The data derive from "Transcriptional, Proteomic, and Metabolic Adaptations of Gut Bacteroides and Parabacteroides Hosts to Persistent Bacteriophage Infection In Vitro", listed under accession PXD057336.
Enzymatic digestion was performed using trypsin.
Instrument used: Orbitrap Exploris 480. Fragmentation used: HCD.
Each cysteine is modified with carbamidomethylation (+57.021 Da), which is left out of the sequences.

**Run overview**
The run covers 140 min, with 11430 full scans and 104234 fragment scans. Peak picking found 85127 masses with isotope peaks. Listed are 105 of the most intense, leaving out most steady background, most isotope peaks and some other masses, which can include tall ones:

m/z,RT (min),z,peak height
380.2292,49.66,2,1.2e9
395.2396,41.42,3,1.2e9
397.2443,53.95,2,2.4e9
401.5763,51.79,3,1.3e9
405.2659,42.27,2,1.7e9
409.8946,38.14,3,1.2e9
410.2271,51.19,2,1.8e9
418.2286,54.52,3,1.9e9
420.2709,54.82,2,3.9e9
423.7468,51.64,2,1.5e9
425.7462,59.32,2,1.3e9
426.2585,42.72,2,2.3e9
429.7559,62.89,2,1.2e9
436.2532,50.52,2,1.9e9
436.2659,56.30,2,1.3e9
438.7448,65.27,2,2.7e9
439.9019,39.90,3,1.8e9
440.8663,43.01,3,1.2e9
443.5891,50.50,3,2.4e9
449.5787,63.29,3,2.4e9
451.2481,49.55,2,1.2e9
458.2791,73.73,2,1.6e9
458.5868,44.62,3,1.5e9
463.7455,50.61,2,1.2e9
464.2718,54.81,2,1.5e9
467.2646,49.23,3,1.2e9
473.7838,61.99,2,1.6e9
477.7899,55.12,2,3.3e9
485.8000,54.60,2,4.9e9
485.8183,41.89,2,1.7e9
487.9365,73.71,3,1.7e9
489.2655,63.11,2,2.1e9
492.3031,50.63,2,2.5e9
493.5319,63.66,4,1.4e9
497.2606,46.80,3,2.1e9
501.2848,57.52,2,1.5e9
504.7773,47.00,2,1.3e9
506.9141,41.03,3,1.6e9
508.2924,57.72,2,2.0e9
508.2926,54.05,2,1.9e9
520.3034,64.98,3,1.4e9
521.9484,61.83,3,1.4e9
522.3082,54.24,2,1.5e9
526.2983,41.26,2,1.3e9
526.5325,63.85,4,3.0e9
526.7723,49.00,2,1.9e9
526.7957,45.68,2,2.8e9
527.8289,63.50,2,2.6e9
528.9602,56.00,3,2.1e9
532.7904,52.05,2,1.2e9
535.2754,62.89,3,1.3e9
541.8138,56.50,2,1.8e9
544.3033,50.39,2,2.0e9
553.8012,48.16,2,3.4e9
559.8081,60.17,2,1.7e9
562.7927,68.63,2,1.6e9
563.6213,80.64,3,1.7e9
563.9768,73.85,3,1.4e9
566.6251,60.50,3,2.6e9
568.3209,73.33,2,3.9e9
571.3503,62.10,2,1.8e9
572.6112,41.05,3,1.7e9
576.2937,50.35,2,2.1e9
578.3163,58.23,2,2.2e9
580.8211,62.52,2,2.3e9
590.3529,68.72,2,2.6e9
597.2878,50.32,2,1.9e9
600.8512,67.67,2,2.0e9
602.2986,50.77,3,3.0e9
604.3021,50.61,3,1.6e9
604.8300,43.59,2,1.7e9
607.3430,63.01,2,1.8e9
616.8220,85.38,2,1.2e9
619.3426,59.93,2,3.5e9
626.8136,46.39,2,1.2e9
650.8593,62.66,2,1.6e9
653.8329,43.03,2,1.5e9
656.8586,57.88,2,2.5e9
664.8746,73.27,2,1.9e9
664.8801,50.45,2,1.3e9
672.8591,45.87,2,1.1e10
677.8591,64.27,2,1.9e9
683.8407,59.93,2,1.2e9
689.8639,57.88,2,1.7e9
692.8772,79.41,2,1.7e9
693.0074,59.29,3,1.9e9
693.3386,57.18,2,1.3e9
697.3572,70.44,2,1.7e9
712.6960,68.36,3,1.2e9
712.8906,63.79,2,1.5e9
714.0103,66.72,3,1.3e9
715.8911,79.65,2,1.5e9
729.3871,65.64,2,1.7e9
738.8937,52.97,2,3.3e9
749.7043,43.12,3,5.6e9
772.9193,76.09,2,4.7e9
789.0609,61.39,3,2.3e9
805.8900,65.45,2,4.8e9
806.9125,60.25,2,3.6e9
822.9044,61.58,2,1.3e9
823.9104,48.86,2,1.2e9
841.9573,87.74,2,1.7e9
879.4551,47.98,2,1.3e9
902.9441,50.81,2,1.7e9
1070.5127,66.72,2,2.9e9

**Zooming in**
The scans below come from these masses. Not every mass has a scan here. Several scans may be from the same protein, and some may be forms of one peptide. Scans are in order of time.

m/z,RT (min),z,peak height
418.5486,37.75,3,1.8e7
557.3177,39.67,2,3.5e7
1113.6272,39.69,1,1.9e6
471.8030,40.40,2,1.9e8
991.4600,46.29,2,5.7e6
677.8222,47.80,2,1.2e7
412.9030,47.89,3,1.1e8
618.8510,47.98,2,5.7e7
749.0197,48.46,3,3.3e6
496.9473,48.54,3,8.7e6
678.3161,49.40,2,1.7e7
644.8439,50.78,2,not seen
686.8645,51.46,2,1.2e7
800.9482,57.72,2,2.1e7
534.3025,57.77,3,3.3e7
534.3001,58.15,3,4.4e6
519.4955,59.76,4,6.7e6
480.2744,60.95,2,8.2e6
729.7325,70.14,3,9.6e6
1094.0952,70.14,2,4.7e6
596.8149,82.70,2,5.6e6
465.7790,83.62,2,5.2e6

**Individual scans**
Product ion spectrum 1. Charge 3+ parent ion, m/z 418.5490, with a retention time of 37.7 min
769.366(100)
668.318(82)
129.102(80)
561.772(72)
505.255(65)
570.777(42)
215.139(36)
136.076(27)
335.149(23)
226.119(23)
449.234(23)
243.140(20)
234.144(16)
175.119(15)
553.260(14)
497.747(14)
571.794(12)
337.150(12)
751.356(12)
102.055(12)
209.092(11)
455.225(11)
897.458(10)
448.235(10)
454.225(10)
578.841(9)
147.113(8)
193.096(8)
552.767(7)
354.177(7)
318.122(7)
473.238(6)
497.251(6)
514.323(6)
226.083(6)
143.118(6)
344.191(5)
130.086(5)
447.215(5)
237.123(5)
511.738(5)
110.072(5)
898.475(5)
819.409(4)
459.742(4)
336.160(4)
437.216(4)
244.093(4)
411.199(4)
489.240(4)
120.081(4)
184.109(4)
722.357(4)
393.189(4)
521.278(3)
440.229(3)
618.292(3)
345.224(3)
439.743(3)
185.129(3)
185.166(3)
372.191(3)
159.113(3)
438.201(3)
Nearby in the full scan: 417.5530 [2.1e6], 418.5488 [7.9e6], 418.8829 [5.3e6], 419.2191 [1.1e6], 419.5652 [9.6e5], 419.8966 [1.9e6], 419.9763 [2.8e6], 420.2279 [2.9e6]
Annotation:
mz,ion
175.119,y1+ +R
335.149,y2+ +C
448.235,y3+ +I
505.255,y4+ +G
668.318,y5+ +Y
769.366,y6+ +T
897.458,y7+ +K
449.234,y7++
570.777,y9++ +EN
243.140,b4++
318.122,y2-NH3+
751.356,y6-H2O+
440.229,y7-H2O++
497.251,y8-H2O++
497.747,y8-NH3++
561.772,y9-H2O++
215.139,a2+
226.083,int(EN-H2O)
244.093,int(EN)
344.191,int(NKT)
473.238,int(ENKT)
102.055,imm(E)
136.076,imm(Y)
Hits: {"IENKTYGICR": 0.99}
From: Putative RNA polymerase-binding protein DksA (DW712_12070, A0A139KN34, Bacteroides intestinalis)

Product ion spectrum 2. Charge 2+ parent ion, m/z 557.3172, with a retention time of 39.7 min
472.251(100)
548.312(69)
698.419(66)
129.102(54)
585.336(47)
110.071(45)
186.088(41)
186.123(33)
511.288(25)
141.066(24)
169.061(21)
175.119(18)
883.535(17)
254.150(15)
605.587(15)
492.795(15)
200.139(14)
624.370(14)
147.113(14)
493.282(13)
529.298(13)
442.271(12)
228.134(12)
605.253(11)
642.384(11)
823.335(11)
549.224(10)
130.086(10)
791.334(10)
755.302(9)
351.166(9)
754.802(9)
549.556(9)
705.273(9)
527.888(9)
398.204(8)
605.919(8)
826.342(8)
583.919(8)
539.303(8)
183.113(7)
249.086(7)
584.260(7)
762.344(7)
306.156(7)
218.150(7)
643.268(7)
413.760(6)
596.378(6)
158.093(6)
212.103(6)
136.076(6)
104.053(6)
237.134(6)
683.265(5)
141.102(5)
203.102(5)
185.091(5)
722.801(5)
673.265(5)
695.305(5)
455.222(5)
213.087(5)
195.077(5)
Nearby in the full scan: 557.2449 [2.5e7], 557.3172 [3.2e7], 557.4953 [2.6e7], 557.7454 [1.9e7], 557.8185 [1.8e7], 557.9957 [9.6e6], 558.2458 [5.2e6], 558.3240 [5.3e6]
Annotation:
mz,ion
175.119,y1+ +R
472.251,y4+ +PAE
585.336,y5+ +I
698.419,y6+ +L
413.760,y7++ +K
883.535,y8+ +G
442.271,y8++
492.795,y9++ +T
529.298,b5+
642.384,b6+ +I
158.093,y1-NH3+
455.222,y4-NH3+
213.087,b2-H2O+
398.204,b4-H2O+
511.288,b5-H2O+
624.370,b6-H2O+
203.102,a2+
548.312,prec-H2O++
186.123,int(GK)
Hits: {"ETGKLIPAER": 0.99}
From: Putative RNA polymerase-binding protein DksA (DW712_12070, A0A139KN34, Bacteroides intestinalis)

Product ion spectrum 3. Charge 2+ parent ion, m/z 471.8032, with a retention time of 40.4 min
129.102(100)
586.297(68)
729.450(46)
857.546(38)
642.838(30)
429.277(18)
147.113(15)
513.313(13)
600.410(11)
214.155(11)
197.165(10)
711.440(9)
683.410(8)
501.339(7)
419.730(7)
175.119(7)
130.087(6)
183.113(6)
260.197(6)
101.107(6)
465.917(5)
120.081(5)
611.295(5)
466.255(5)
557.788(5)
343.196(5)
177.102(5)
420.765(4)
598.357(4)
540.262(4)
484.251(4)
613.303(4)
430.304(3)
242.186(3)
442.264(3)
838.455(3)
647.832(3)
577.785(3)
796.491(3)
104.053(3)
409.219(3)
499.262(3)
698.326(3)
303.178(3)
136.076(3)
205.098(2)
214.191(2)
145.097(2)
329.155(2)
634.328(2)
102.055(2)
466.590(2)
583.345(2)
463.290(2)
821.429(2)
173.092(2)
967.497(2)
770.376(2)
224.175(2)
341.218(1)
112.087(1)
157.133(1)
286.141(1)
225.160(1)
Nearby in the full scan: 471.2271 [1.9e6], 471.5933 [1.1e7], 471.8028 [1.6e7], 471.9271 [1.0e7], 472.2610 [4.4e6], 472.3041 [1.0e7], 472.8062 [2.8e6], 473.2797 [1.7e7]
Annotation: -
Hits: no reliable match
A peptide near this m/z would explain some peaks: RGDIGNTSAMYAR (3+, m/z 471.23): y1+ 175.119, b3+ 329.155, y3+ 409.219, b5+ 499.262, y4+ 540.262, y5+ 611.295, b6+ 613.303, y6+ 698.326

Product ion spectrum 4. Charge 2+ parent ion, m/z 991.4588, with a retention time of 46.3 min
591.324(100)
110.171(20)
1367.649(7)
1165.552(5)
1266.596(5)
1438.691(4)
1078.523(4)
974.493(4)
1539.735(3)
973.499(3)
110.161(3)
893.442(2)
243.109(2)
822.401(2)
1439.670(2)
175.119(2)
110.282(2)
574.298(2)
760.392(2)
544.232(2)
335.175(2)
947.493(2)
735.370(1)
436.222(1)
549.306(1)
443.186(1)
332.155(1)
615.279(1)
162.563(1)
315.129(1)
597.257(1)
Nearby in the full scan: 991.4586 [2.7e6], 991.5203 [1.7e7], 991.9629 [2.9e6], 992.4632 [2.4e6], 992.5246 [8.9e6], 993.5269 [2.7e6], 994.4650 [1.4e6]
Annotation:
mz,ion
335.175,y3+ +GMK
436.222,y4+ +T
549.306,y5+ +L
735.370,y7+ +GE
822.401,y8+ +S
893.442,y9+ +A
1078.523,y11+ +GQ
1165.552,y12+ +S
1266.596,y13+ +T
1367.649,y14+ +T
1438.691,y15+ +A
1539.735,y16+ +T
315.129,b3+ +AEN
443.186,b4+ +Q
544.232,b5+ +T
615.279,b6+ +A
597.257,b6-H2O+
Hits: {"AENQTATTSGQASGELTGMK": 0.99}
From: OmpH family outer membrane protein (DWZ32_17935, A0A3E4INR7, Bacteroides intestinalis)

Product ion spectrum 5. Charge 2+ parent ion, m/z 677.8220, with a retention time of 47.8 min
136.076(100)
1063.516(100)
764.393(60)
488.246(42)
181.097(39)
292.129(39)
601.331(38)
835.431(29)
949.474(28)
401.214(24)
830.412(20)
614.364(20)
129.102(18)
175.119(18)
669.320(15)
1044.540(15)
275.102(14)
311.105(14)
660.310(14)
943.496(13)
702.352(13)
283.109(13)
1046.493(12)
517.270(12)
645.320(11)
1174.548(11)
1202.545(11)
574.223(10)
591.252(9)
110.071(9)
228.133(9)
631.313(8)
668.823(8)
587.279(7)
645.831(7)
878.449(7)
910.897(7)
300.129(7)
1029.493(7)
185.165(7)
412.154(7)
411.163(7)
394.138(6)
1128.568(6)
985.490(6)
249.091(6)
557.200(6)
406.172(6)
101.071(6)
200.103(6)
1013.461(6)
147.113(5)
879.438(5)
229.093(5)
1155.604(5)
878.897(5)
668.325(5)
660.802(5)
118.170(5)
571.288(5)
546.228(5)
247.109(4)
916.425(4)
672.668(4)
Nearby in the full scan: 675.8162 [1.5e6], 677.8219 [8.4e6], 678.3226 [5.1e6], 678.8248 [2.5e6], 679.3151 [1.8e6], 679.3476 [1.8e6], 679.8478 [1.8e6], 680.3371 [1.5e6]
Annotation:
mz,ion
175.119,y1+ +R
401.214,y3+ +PE
488.246,y4+ +S
601.331,y5+ +L
764.393,y6+ +Y
835.431,y7+ +A
949.474,y8+ +N
1063.516,y9+ +N
292.129,b2+ +YQ
406.172,b3+ +N
591.252,b5+ +NA
1046.493,y9-NH3+
1174.548,y10-NH3+
275.102,b2-NH3+
574.223,b5-NH3+
668.823,prec-H2O++
229.093,int(NN)
300.129,int(NNA)
101.071,imm(Q)
136.076,imm(Y)
Hits: {"YQNNAYLSPER": 0.99}
From: OmpH family outer membrane protein (DWZ32_17935, A0A3E4INR7, Bacteroides intestinalis)

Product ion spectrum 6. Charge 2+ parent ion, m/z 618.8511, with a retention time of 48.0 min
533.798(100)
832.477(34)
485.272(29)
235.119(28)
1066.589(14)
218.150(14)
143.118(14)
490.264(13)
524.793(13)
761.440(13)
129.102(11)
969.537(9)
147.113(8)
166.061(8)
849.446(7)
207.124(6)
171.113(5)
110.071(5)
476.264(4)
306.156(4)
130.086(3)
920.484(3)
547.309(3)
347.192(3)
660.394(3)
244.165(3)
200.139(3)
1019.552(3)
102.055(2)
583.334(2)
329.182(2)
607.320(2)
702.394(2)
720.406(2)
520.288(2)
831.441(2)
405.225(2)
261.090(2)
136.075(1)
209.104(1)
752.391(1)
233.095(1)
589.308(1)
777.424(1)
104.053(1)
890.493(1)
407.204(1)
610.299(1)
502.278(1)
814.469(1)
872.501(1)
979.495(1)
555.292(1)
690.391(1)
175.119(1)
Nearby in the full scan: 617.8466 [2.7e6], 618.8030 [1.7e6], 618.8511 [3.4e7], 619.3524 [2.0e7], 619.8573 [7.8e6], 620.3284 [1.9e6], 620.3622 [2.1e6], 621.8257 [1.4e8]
Annotation:
mz,ion
147.113,y1+ +K
218.150,y2+ +A
347.192,y3+ +E
547.309,y5+ +SI
660.394,y6+ +L
761.440,y7+ +T
832.477,y8+ +A
969.537,y9+ +H
485.272,y9++
1066.589,y10+ +P
533.798,y10++
583.334,y11++ +V
171.113,b2+ +AV
405.225,b4+ +PH
476.264,b5+ +A
690.391,b7+ +TL
777.424,b8+ +S
1019.552,b10+ +IE
129.102,y1-H2O+
130.086,y1-NH3+
200.139,y2-H2O+
329.182,y3-H2O+
814.469,y8-H2O+
524.793,y10-H2O++
872.501,b9-H2O+
143.118,a2+
207.124,int(PH-CO)
209.104,int(HA)
235.119,int(PH)
306.156,int(PHA)
407.204,int(PHAT)
520.288,int(PHATL)
607.320,int(PHATLS)
102.055,imm(E)
110.071,imm(H)
Hits: {"AVPHATLSIEAK": 0.99}
From: Putative RNA polymerase-binding protein DksA (DW712_12070, A0A139KN34, Bacteroides intestinalis)

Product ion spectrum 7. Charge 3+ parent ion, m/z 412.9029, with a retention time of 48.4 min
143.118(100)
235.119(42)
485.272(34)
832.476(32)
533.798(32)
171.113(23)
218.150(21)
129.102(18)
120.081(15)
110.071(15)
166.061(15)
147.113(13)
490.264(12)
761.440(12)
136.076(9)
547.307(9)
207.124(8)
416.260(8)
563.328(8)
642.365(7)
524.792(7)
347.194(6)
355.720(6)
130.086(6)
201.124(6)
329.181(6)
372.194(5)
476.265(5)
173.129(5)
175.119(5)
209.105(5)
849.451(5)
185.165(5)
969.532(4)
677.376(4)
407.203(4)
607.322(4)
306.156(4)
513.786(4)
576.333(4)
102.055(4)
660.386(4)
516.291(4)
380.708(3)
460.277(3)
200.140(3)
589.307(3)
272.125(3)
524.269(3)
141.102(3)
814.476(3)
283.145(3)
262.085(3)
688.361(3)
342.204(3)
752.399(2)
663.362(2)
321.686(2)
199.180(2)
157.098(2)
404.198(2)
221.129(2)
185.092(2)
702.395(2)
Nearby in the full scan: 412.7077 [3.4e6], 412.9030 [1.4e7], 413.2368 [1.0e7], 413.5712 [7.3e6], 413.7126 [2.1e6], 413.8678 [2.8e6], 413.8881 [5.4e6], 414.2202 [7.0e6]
The same neutral mass as scan 6, in a different charge state and at about the same time. Shared peaks include that scan's y3+, y5+, y6+, y7+, y8+, y9+, y9++ and y10++.
Annotation:
mz,ion
147.113,y1+ +K
218.150,y2+ +A
347.194,y3+ +E
460.277,y4+ +I
547.307,y5+ +S
660.386,y6+ +L
761.440,y7+ +T
832.476,y8+ +A
969.532,y9+ +H
485.272,y9++
533.798,y10++ +P
171.113,b2+ +AV
476.265,b5+ +PHA
129.102,y1-H2O+
130.086,y1-NH3+
200.140,y2-H2O+
201.124,y2-NH3+
329.181,y3-H2O+
524.792,y10-H2O++
143.118,a2+
207.124,int(PH-CO)
209.105,int(HA)
235.119,int(PH)
306.156,int(PHA)
407.203,int(PHAT)
607.322,int(PHATLS)
102.055,imm(E)
110.071,imm(H)
Hits: {"AVPHATLSIEAK": 0.99}
From: Putative RNA polymerase-binding protein DksA (DW712_12070, A0A139KN34, Bacteroides intestinalis)

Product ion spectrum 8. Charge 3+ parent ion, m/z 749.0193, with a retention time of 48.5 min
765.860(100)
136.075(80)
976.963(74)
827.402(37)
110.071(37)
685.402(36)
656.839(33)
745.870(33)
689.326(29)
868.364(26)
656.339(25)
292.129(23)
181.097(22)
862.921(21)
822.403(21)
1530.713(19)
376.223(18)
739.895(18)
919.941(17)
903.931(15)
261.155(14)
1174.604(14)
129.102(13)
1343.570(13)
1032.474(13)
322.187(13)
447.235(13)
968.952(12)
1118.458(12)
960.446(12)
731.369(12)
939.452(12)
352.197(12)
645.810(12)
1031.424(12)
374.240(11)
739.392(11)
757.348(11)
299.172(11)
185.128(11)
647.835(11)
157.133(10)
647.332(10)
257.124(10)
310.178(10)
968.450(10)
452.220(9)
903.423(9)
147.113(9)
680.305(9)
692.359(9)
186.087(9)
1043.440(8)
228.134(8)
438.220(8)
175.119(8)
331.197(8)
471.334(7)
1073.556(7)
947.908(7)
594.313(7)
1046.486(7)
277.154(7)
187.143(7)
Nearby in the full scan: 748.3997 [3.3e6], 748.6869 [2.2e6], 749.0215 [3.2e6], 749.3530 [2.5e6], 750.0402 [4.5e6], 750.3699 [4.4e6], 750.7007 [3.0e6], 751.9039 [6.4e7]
Annotation:
mz,ion
175.119,y1+ +R
452.220,y3+ +YN
645.810,y10++
689.326,y11++ +S
745.870,y12++ +L
827.402,y13++ +Y
862.921,y14++ +A
919.941,y15++ +N
976.963,y16++ +N
292.129,b2+ +YQ
968.450,y16-NH3++
1032.474,y17-NH3++
136.075,imm(Y)
968.952,y16-NH3++ iso1
Hits: {"YQNNAYLSPERAQQEYNR selected as M+1": 0.99}
From: OmpH family outer membrane protein (DWZ32_17935, A0A3E4INR7, Bacteroides intestinalis)

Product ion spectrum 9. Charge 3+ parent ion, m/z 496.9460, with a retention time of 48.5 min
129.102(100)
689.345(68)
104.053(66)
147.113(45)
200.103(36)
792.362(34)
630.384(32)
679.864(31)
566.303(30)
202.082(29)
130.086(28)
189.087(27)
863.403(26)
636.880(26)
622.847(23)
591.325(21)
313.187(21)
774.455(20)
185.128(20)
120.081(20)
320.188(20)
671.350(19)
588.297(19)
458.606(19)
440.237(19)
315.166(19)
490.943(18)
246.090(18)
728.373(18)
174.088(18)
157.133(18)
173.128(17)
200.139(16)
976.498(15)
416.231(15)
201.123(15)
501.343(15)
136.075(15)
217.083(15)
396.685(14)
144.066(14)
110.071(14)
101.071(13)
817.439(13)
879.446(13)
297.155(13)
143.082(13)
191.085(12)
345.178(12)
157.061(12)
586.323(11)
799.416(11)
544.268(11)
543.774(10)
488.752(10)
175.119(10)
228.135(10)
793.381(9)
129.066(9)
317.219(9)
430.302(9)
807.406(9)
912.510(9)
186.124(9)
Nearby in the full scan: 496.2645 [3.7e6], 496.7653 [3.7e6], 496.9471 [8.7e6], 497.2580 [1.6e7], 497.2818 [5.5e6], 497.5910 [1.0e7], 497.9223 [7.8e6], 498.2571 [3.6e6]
Annotation:
mz,ion
147.113,y1+ +K
317.219,y3+ +GL
430.302,y4+ +L
501.343,y5+ +A
630.384,y6+ +E
636.880,y12++
458.606,y13+++ +T
217.083,b2+ +DT
129.102,y1-H2O+
130.086,y1-NH3+
189.087,a2+
490.943,prec-H2O+++
Hits: {"DTGKKSEIEALGLK": 0.90}
From: N,N'-diacetylbacillosaminyl-diphospho-undecaprenol alpha-1,3-N-acetylgalactosaminyltransferase (pglA_2, A0A6N2RNV4, Bacteroides intestinalis)

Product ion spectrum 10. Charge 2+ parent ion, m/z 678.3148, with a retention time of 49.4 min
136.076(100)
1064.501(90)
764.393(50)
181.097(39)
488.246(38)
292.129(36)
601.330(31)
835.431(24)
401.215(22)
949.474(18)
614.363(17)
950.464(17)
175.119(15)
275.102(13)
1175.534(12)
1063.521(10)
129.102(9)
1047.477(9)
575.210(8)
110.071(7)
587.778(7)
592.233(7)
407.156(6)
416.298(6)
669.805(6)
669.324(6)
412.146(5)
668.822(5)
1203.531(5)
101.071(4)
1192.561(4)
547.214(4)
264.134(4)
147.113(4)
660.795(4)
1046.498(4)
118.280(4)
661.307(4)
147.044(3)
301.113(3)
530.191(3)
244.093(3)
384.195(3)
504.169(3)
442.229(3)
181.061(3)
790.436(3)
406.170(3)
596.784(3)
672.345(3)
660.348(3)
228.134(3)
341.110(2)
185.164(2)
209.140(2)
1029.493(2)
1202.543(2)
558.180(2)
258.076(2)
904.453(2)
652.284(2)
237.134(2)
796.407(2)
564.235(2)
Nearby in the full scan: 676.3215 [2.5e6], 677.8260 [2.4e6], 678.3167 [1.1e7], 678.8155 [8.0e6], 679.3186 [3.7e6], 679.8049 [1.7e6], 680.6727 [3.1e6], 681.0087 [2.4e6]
Relative to scan 5, this peptide measures about 0.99 Da heavier. The peaks in common include scan 5's b2+, y1+, y3+, y4+, y5+, y6+, y7+ and y8+. Shifted by that mass: scan 5's b3+ to 407.156, b5+ to 592.233, y9+ to 1064.501.
Annotation:
mz,ion
175.119,y1+ +R
401.215,y3+ +PE
488.246,y4+ +S
601.330,y5+ +L
764.393,y6+ +Y
835.431,y7+ +A
949.474,y8+ +N
1064.501,y9+ +N(+0.98)
1192.561,y10+ +Q
596.784,y10++
292.129,b2+ +YQ
407.156,b3+ +N(+0.98)
592.233,b5+ +NA
1046.498,y9-H2O+
1047.477,y9-NH3+
1175.534,y10-NH3+
587.778,y10-H2O++
275.102,b2-NH3+
504.169,b4-NH3+
575.210,b5-NH3+
264.134,a2+
669.805,prec-NH3++
244.093,int(QN(+0.98))
301.113,int(N(+0.98)NA)
101.071,imm(Q)
136.076,imm(Y)
Hits: {"YQN(+0.98)NAYLSPER": 0.95}
From: OmpH family outer membrane protein (DWZ32_17935, A0A3E4INR7, Bacteroides intestinalis)

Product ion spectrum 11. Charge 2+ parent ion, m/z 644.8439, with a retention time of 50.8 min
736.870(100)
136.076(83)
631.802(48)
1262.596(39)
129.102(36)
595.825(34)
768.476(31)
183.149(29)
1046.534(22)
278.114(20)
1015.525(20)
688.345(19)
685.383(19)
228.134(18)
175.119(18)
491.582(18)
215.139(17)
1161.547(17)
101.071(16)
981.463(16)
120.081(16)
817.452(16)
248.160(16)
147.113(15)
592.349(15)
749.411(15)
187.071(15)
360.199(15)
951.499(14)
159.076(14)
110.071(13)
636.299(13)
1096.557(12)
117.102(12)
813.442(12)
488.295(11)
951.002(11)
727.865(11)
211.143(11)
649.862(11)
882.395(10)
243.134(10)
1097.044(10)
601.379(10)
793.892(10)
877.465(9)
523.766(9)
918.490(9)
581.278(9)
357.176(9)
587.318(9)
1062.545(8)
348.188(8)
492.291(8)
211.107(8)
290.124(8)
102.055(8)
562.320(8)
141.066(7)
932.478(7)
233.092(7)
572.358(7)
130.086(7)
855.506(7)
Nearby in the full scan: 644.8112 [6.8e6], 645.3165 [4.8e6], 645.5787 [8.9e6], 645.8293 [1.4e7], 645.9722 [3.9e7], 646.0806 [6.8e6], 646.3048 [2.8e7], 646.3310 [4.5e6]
Annotation:
mz,ion
147.113,y1+ +K
348.188,y3+ +SN
562.320,y5+ +TL
918.490,y8+ +DLQ
243.134,b2+ +LE
129.102,y1-H2O+
130.086,y1-NH3+
215.139,a2+
101.071,imm(Q)
102.055,imm(E)
Hits: {"LEQDLQTLSNK": 0.90}
From: OmpH family outer membrane protein (DWZ32_17935, A0A3E4INR7, Bacteroides intestinalis)

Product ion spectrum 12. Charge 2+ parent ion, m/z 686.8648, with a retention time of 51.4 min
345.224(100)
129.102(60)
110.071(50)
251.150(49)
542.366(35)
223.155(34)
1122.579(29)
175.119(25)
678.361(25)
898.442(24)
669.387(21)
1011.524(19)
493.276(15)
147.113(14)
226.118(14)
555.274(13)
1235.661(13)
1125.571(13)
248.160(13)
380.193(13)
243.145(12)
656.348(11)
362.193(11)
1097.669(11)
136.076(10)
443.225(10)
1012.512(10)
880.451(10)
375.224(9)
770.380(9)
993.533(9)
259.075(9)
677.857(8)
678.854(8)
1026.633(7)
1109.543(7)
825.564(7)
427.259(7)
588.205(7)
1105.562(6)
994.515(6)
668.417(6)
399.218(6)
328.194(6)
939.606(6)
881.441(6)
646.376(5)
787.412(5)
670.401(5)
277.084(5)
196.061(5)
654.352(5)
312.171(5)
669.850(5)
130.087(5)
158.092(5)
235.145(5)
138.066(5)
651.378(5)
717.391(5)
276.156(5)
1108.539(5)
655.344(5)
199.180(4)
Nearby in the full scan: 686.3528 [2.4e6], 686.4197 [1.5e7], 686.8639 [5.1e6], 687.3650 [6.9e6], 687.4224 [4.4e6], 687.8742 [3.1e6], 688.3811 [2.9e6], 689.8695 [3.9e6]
Annotation:
mz,ion
248.160,y2+ +KT
717.391,y6+
880.451,y7+ +Y
993.533,y8+ +I
1122.579,y9+ +E
1235.661,y10+ +L
251.150,b2+ +HL
380.193,b3+ +E
493.276,b4+ +I
770.380,b6+ +YN
898.442,b7+ +Q
1011.524,b8+ +L
1125.571,b9+ +N
1105.562,y9-NH3+
1108.539,b9-NH3+
223.155,a2+
677.857,prec-H2O++
243.145,int(NK)
110.071,imm(H)
136.076,imm(Y)
Hits: {"HLEIYNQLNKT": 0.99}
From: N,N'-diacetylbacillosaminyl-diphospho-undecaprenol alpha-1,3-N-acetylgalactosaminyltransferase (pglA_2, A0A6N2RNV4, Bacteroides intestinalis)

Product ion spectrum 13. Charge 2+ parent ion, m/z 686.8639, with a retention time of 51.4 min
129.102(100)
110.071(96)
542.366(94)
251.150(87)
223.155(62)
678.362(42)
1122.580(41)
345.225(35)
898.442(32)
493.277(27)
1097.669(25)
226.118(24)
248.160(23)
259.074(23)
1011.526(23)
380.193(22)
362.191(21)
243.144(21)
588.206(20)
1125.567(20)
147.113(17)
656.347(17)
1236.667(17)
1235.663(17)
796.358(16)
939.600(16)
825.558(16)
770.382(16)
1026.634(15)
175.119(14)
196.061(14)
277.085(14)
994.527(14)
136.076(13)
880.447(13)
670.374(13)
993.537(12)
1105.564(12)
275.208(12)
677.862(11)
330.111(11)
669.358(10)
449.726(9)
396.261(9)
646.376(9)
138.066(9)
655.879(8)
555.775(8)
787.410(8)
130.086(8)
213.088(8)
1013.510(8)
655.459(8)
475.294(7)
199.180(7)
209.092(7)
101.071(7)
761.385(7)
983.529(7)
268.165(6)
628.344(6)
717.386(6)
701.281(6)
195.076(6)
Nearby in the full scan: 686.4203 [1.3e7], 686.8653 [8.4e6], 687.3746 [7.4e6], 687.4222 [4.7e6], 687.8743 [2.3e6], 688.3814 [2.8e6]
Same precursor as scan 12 and at about the same time. Recurring here: scan 12's b8+, b9+, y2+, y6+, y7+, y8+, y9+ and y10+.
Annotation:
mz,ion
248.160,y2+ +KT
717.386,y6+
880.447,y7+ +Y
993.537,y8+ +I
1122.580,y9+ +E
1235.663,y10+ +L
251.150,b2+ +HL
380.193,b3+ +E
493.277,b4+ +I
656.347,b5+ +Y
770.382,b6+ +N
898.442,b7+ +Q
449.726,b7++
1011.526,b8+ +L
1125.567,b9+ +N
223.155,a2+
628.344,a5+
983.529,a8+
677.862,prec-H2O++
243.144,int(NK)
101.071,imm(Q)
110.071,imm(H)
136.076,imm(Y)
1236.667,y10+ iso1
Hits: {"HLEIYNQLNKT": 0.99}
From: N,N'-diacetylbacillosaminyl-diphospho-undecaprenol alpha-1,3-N-acetylgalactosaminyltransferase (pglA_2, A0A6N2RNV4, Bacteroides intestinalis)
Apparently also in the isolation window: EM(+15.99)ASNGLIPGIKK (2+, m/z 687.38): y1+ 147.113, y2+ 275.208, b2+ 277.085, y5+ 542.366, y8+ 825.558, y9+ 939.600, y10+ 1026.634, y11+ 1097.669

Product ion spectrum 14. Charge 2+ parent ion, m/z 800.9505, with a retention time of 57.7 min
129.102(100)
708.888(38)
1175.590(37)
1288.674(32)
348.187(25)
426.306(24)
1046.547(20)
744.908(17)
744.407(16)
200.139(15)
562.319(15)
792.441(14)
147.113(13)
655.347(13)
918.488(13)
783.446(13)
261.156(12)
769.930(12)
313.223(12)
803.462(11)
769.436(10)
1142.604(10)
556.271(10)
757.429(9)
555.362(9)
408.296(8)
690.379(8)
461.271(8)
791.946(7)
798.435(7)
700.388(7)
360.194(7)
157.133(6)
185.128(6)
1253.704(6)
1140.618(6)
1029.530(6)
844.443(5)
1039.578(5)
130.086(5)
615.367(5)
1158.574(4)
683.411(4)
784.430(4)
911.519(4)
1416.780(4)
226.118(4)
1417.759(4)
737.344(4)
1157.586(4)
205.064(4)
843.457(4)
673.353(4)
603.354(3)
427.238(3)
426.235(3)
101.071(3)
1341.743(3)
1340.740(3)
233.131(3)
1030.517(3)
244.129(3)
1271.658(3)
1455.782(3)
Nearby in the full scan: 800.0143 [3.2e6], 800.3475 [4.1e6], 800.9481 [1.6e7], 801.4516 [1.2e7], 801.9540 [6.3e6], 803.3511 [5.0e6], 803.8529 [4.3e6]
Relative to scan 11, the neutral mass is about 312.21 Da heavier. The peaks in common include scan 11's y1+, y3+, y5+ and y8+.
Annotation:
mz,ion
147.113,y1+ +K
261.156,y2+ +N
348.187,y3+ +S
461.271,y4+ +L
562.319,y5+ +T
690.379,y6+ +Q
803.462,y7+ +L
918.488,y8+ +D
1046.547,y9+ +Q
1175.590,y10+ +E
1288.674,y11+ +L
1416.780,y12+ +K
708.888,y12++
744.407,y13++ +A
185.128,b2+ +IA
313.223,b3+ +K
426.306,b4+ +L
683.411,b6+ +EQ
798.435,b7+ +D
911.519,b8+ +L
1039.578,b9+ +Q
1140.618,b10+ +T
1253.704,b11+ +L
1340.740,b12+ +S
129.102,y1-H2O+
130.086,y1-NH3+
244.129,y2-NH3+
673.353,y6-NH3+
1157.586,y10-H2O+
1271.658,y11-NH3+
408.296,b4-H2O+
157.133,a2+
791.946,prec-H2O++
792.441,prec-NH3++
200.139,int(AK)
101.071,imm(Q)
744.908,y13++ iso1
1341.743,b12+ iso1
Hits: {"IAKLEQDLQTLSNK": 0.99}
From: OmpH family outer membrane protein (DWZ32_17935, A0A3E4INR7, Bacteroides intestinalis)

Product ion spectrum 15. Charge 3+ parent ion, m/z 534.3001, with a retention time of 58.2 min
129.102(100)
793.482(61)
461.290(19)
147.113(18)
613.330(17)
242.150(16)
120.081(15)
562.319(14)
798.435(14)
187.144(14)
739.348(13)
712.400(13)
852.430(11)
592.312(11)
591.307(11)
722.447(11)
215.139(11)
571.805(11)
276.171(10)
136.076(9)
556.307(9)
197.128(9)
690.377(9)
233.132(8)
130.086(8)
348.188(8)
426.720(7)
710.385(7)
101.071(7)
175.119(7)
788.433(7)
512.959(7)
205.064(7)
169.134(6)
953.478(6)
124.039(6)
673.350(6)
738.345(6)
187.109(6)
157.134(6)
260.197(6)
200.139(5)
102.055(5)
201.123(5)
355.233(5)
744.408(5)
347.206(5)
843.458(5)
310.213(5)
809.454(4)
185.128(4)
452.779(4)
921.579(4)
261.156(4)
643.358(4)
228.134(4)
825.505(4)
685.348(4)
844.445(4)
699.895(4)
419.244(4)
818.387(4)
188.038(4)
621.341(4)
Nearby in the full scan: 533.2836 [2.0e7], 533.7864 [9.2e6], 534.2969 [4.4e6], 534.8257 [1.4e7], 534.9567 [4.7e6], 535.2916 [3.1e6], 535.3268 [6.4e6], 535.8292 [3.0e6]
Same neutral mass as scan 14, at another charge and at about the same time. Recurring here: scan 14's b2+, b7+, y1+, y2+, y3+, y5+, y6+ and y13++.
Annotation:
mz,ion
147.113,y1+ +K
261.156,y2+ +N
348.188,y3+ +S
562.319,y5+ +TL
690.377,y6+ +Q
744.408,y13++
185.128,b2+ +IA
798.435,b7+
129.102,y1-H2O+
130.086,y1-NH3+
673.350,y6-NH3+
157.134,a2+
101.071,imm(Q)
102.055,imm(E)
Hits: {"IAKLEQDLQTLSNK": 0.99}
From: OmpH family outer membrane protein (DWZ32_17935, A0A3E4INR7, Bacteroides intestinalis)
Apparently also in the isolation window: FKASIYVLK (2+, m/z 534.82): y2+ 260.197, b2+ 276.171, b3+ 347.206, b6+ 710.385, y6+ 722.447, y7+ 793.482, b7+ 809.454, y8+ 921.579

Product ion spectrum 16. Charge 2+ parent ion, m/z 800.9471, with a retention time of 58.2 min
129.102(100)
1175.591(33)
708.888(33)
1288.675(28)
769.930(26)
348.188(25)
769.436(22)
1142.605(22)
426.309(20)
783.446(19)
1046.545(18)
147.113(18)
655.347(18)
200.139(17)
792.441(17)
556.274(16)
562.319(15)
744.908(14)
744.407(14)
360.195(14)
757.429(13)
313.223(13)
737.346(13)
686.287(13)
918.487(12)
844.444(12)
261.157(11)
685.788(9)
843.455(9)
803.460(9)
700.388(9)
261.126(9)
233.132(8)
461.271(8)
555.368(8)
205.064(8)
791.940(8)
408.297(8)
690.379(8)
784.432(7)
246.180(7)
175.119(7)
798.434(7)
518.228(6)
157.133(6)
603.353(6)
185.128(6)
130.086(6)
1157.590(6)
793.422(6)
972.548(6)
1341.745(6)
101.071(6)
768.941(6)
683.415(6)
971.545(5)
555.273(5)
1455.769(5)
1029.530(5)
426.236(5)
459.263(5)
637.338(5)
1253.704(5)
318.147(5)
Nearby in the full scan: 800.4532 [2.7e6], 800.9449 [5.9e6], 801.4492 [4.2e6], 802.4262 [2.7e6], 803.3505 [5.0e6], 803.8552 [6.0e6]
Same neutral mass as scan 15, at another charge and at about the same time. Recurring here: scan 15's b2+, b7+, y1+, y2+, y3+, y5+, y6+ and y13++.
Annotation:
mz,ion
147.113,y1+ +K
261.157,y2+ +N
348.188,y3+ +S
461.271,y4+ +L
562.319,y5+ +T
690.379,y6+ +Q
803.460,y7+ +L
918.487,y8+ +D
1046.545,y9+ +Q
1175.591,y10+ +E
1288.675,y11+ +L
708.888,y12++ +K
744.407,y13++ +A
185.128,b2+ +IA
313.223,b3+ +K
426.309,b4+ +L
798.434,b7+ +EQD
1253.704,b11+
129.102,y1-H2O+
130.086,y1-NH3+
1029.530,y9-NH3+
408.297,b4-H2O+
157.133,a2+
791.940,prec-H2O++
792.441,prec-NH3++
200.139,int(AK)
101.071,imm(Q)
744.908,y13++ iso1
Hits: {"IAKLEQDLQTLSNK": 0.99}
From: OmpH family outer membrane protein (DWZ32_17935, A0A3E4INR7, Bacteroides intestinalis)
Apparently also in the isolation window: GM(+15.99)IAEIKPNGTDIVK (2+, m/z 801.43): b2+ 205.064, y2+ 246.180, b3+ 318.147, b5+ 518.228, y8+ 843.455, y9+ 971.545

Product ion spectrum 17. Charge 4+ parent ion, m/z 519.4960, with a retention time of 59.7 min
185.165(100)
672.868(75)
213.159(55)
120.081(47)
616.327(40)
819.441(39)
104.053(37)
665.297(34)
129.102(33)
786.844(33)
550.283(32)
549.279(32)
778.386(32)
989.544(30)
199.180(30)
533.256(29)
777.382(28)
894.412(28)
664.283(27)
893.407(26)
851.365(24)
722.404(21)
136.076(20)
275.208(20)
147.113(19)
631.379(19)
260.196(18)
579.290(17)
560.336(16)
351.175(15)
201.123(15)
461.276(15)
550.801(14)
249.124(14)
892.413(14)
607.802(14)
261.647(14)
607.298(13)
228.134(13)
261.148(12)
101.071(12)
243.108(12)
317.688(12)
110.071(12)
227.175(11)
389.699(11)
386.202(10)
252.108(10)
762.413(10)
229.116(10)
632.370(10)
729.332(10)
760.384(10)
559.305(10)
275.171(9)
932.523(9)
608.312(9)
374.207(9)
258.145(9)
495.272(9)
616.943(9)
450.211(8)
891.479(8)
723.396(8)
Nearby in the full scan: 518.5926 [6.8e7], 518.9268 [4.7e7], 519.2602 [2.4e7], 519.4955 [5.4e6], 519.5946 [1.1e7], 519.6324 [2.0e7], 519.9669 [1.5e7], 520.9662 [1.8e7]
Annotation:
mz,ion
607.298,y10++
729.332,y12++ +ED
786.844,y13++ +D
851.365,y14++ +E
227.175,b2+ +IL
199.180,a2+
101.071,imm(Q)
104.053,imm(M)
110.071,imm(H)
120.081,imm(F)
607.802,y10++ iso1
Hits: {"ILFEDEDLRQDMGHNSR": 0.90}
From: N,N'-diacetylbacillosaminyl-diphospho-undecaprenol alpha-1,3-N-acetylgalactosaminyltransferase (pglA_2, A0A6N2RNV4, Bacteroides intestinalis)
Apparently also in the isolation window: IVINQGLGMAVADKK (3+, m/z 519.63): y1+ 147.113, b2+ 213.159, y2+ 275.208, y5+ 560.336, y6+ 631.379, y7+ 762.413, y8+ 819.441, y9+ 932.523, y10+ 989.544

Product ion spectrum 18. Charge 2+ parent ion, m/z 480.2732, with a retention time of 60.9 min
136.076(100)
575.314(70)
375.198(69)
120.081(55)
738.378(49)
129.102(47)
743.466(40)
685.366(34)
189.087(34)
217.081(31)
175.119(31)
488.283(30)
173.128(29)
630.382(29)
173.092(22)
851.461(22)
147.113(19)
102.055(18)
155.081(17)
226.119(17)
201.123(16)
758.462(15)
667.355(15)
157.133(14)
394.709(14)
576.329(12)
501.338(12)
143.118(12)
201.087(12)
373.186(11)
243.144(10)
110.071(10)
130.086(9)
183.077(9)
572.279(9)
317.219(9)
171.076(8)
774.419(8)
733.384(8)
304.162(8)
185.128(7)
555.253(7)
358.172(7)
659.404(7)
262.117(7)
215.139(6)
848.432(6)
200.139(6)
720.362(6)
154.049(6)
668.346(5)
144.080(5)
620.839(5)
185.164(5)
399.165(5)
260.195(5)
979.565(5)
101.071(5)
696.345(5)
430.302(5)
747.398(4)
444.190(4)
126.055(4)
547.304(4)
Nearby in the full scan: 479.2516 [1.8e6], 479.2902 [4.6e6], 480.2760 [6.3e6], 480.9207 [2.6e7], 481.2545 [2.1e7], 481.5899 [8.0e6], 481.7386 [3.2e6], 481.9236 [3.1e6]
Compared with scan 9, this peptide measures about 529.28 Da lighter. The peaks in common include scan 9's y1+, y3+, y4+, y5+ and y6+.
Annotation:
mz,ion
147.113,y1+ +K
260.195,y2+ +L
317.219,y3+ +G
430.302,y4+ +L
501.338,y5+ +A
630.382,y6+ +E
743.466,y7+ +I
217.081,b2+ +SE
129.102,y1-H2O+
130.086,y1-NH3+
189.087,a2+
102.055,imm(E)
Hits: {"SEIEALGLK": 0.99}
From: N,N'-diacetylbacillosaminyl-diphospho-undecaprenol alpha-1,3-N-acetylgalactosaminyltransferase (pglA_2, A0A6N2RNV4, Bacteroides intestinalis)
Apparently also in the isolation window: EAFNKLYSIAER (3+, m/z 480.92): y1+ 175.119, b2+ 201.087, y2+ 304.162, y3+ 375.198, y4+ 488.283, y5+ 575.314, y6+ 738.378, y7+ 851.461

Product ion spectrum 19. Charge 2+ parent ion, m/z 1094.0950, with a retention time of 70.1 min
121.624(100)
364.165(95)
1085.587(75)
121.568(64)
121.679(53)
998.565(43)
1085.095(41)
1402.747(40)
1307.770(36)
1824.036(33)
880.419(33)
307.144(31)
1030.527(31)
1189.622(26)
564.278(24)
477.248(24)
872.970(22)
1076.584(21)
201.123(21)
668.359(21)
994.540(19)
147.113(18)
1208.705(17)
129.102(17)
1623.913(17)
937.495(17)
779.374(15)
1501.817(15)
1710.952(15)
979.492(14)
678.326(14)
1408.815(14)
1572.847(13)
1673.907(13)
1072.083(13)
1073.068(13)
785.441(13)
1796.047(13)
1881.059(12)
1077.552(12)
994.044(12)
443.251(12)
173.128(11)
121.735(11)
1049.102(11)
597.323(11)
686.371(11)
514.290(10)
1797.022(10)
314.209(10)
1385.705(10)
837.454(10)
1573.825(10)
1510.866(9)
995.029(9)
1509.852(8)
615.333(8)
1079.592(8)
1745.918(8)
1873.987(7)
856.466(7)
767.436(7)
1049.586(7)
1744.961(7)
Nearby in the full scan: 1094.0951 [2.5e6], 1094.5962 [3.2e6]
Annotation:
mz,ion
147.113,y1+ +K
307.144,y2+ +C
364.165,y3+ +G
477.248,y4+ +I
564.278,y5+ +S
678.326,y6+ +N
779.374,y7+ +T
880.419,y8+ +T
979.492,y9+ +V
1189.622,y11+ +PI
1402.747,y13+ +GR
1501.817,y14+ +V
1572.847,y15+ +A
1673.907,y16+ +T
837.454,y16++
1744.961,y17+ +A
872.970,y17++
1873.987,y18+ +E
937.495,y18++
994.044,y19++ +I
201.123,b2+ +SL
314.209,b3+ +I
443.251,b4+ +E
514.290,b5+ +A
615.333,b6+ +T
686.371,b7+ +A
785.441,b8+ +V
998.565,b10+ +GR
1208.705,b12+ +PI
1307.770,b13+ +V
1408.815,b14+ +T
1509.852,b15+ +T
1623.913,b16+ +N
1710.952,b17+ +S
1824.036,b18+ +I
1881.059,b19+ +G
129.102,y1-H2O+
1385.705,y13-NH3+
597.323,b6-H2O+
668.359,b7-H2O+
767.436,b8-H2O+
173.128,a2+
1085.095,prec-H2O++
1085.587,prec-NH3++
994.540,y19++ iso1
1510.866,b15+ iso1
Hits: {"SLIEATAVGRPIVTTNSIGCK": 0.99}
From: N,N'-diacetylbacillosaminyl-diphospho-undecaprenol alpha-1,3-N-acetylgalactosaminyltransferase (pglA_2, A0A6N2RNV4, Bacteroides intestinalis)

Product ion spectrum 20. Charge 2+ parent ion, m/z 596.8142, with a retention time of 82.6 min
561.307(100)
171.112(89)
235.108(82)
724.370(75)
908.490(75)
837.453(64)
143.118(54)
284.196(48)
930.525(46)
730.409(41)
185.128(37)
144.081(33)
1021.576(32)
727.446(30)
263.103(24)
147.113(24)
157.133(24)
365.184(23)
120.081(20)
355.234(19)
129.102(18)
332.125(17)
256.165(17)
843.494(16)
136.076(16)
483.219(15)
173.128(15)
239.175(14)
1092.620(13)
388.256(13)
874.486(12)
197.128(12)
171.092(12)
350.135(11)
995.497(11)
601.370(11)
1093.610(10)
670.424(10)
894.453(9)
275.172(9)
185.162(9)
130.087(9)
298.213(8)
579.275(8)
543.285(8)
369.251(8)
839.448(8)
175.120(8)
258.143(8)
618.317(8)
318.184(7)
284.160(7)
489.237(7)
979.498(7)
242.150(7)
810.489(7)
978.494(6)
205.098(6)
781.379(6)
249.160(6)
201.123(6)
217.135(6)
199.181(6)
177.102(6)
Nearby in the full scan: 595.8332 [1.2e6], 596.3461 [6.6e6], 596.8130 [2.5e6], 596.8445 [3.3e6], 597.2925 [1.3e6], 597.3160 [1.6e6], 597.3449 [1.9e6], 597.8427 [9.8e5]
Annotation:
mz,ion
147.113,y1+ +K
275.172,y2+ +Q
388.256,y3+ +I
601.370,y5+ +NV
730.409,y6+ +E
843.494,y7+ +I
930.525,y8+ +S
263.103,b2+ +DF
350.135,b3+ +S
129.102,y1-H2O+
130.087,y1-NH3+
258.143,y2-NH3+
332.125,b3-H2O+
235.108,a2+
120.081,imm(F)
Hits: {"DFSIENVIQK": 0.99}
From: N,N'-diacetylbacillosaminyl-diphospho-undecaprenol alpha-1,3-N-acetylgalactosaminyltransferase (pglA_2, A0A6N2RNV4, Bacteroides intestinalis)
Apparently also in the isolation window: VALALYPVSMK (2+, m/z 596.34): b2+ 171.112, b3+ 284.196, b4+ 355.234, y3+ 365.184, y5+ 561.307, y6+ 724.370, y7+ 837.453, y8+ 908.490, y9+ 1021.576

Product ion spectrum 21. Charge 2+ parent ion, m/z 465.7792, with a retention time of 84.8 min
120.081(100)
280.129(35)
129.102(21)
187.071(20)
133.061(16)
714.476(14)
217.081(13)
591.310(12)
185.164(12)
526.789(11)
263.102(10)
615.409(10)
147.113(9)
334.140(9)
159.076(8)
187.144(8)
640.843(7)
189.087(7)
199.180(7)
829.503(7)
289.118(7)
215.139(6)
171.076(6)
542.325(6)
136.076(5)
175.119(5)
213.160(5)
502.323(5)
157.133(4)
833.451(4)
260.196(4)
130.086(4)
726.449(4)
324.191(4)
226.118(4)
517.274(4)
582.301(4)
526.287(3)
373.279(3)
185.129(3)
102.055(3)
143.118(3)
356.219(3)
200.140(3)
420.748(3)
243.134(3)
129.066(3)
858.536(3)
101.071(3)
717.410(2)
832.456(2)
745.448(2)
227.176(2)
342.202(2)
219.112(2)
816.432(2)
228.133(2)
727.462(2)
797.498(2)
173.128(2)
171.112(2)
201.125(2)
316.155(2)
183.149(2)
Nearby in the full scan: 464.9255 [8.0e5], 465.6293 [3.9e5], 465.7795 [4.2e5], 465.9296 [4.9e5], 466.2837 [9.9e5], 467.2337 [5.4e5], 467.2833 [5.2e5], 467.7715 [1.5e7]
Annotation:
mz,ion
147.113,y1+ +K
260.196,y2+ +L
373.279,y3+ +L
502.323,y4+ +E
615.409,y5+ +L
714.476,y6+ +V
829.503,y7+ +D
217.081,b2+ +TD
316.155,b3+ +V
129.102,y1-H2O+
130.086,y1-NH3+
189.087,a2+
102.055,imm(E)
Hits: {"TDVLELLK": 0.99}
From: N,N'-diacetylbacillosaminyl-diphospho-undecaprenol alpha-1,3-N-acetylgalactosaminyltransferase (pglA_2, A0A6N2RNV4, Bacteroides intestinalis)

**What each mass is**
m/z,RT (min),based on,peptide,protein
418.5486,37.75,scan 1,IENKTYGICR,Putative RNA polymerase-binding protein DksA (A0A139KN34)
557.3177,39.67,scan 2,ETGKLIPAER,Putative RNA polymerase-binding protein DksA (A0A139KN34)
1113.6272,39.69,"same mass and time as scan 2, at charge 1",ETGKLIPAER,Putative RNA polymerase-binding protein DksA (A0A139KN34)
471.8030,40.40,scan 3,unknown,-
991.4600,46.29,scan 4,AENQTATTSGQASGELTGMK,OmpH family outer membrane protein (A0A3E4INR7)
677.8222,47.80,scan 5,YQNNAYLSPER,OmpH family outer membrane protein (A0A3E4INR7)
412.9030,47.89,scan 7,AVPHATLSIEAK,Putative RNA polymerase-binding protein DksA (A0A139KN34)
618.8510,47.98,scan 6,AVPHATLSIEAK,Putative RNA polymerase-binding protein DksA (A0A139KN34)
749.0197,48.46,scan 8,YQNNAYLSPERAQQEYNR selected as M+1,OmpH family outer membrane protein (A0A3E4INR7)
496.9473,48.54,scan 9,DTGKKSEIEALGLK,"N,N'-diacetylbacillosaminyl-diphospho-undecaprenol alpha-1,3-N-acetylgalactosaminyltransferase (A0A6N2RNV4)"
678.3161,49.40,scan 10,YQN(+0.98)NAYLSPER,OmpH family outer membrane protein (A0A3E4INR7)
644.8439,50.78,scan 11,LEQDLQTLSNK,OmpH family outer membrane protein (A0A3E4INR7)
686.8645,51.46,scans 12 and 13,HLEIYNQLNKT,"N,N'-diacetylbacillosaminyl-diphospho-undecaprenol alpha-1,3-N-acetylgalactosaminyltransferase (A0A6N2RNV4)"
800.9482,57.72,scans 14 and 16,IAKLEQDLQTLSNK,OmpH family outer membrane protein (A0A3E4INR7)
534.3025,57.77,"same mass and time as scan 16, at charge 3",IAKLEQDLQTLSNK,OmpH family outer membrane protein (A0A3E4INR7)
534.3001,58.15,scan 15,IAKLEQDLQTLSNK,OmpH family outer membrane protein (A0A3E4INR7)
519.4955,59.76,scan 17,ILFEDEDLRQDMGHNSR,"N,N'-diacetylbacillosaminyl-diphospho-undecaprenol alpha-1,3-N-acetylgalactosaminyltransferase (A0A6N2RNV4)"
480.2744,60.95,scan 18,SEIEALGLK,"N,N'-diacetylbacillosaminyl-diphospho-undecaprenol alpha-1,3-N-acetylgalactosaminyltransferase (A0A6N2RNV4)"
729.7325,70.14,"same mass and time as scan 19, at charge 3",SLIEATAVGRPIVTTNSIGCK,"N,N'-diacetylbacillosaminyl-diphospho-undecaprenol alpha-1,3-N-acetylgalactosaminyltransferase (A0A6N2RNV4)"
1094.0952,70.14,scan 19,SLIEATAVGRPIVTTNSIGCK,"N,N'-diacetylbacillosaminyl-diphospho-undecaprenol alpha-1,3-N-acetylgalactosaminyltransferase (A0A6N2RNV4)"
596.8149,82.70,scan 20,DFSIENVIQK,"N,N'-diacetylbacillosaminyl-diphospho-undecaprenol alpha-1,3-N-acetylgalactosaminyltransferase (A0A6N2RNV4)"
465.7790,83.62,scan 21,TDVLELLK,"N,N'-diacetylbacillosaminyl-diphospho-undecaprenol alpha-1,3-N-acetylgalactosaminyltransferase (A0A6N2RNV4)"

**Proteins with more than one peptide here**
- Scans 1, 2, 6 and 7: 3 peptides of Putative RNA polymerase-binding protein DksA (DW712_12070, A0A139KN34, Bacteroides intestinalis). These scans cover residues 88-107 and 110-121 of its 126 residues.
- Scans 4, 5, 8, 10, 11, 14, 15 and 16: 5 peptides of OmpH family outer membrane protein (DWZ32_17935, A0A3E4INR7, Bacteroides intestinalis). These scans cover residues 27-46 and 98-129 of its 202 residues.
- Scans 9, 12, 13, 17, 18, 19, 20 and 21: 7 peptides of N,N'-diacetylbacillosaminyl-diphospho-undecaprenol alpha-1,3-N-acetylgalactosaminyltransferase (pglA_2, A0A6N2RNV4, Bacteroides intestinalis). These scans cover residues 59-72, 282-289, 307-327, 353-369 and 375-395 of its 395 residues.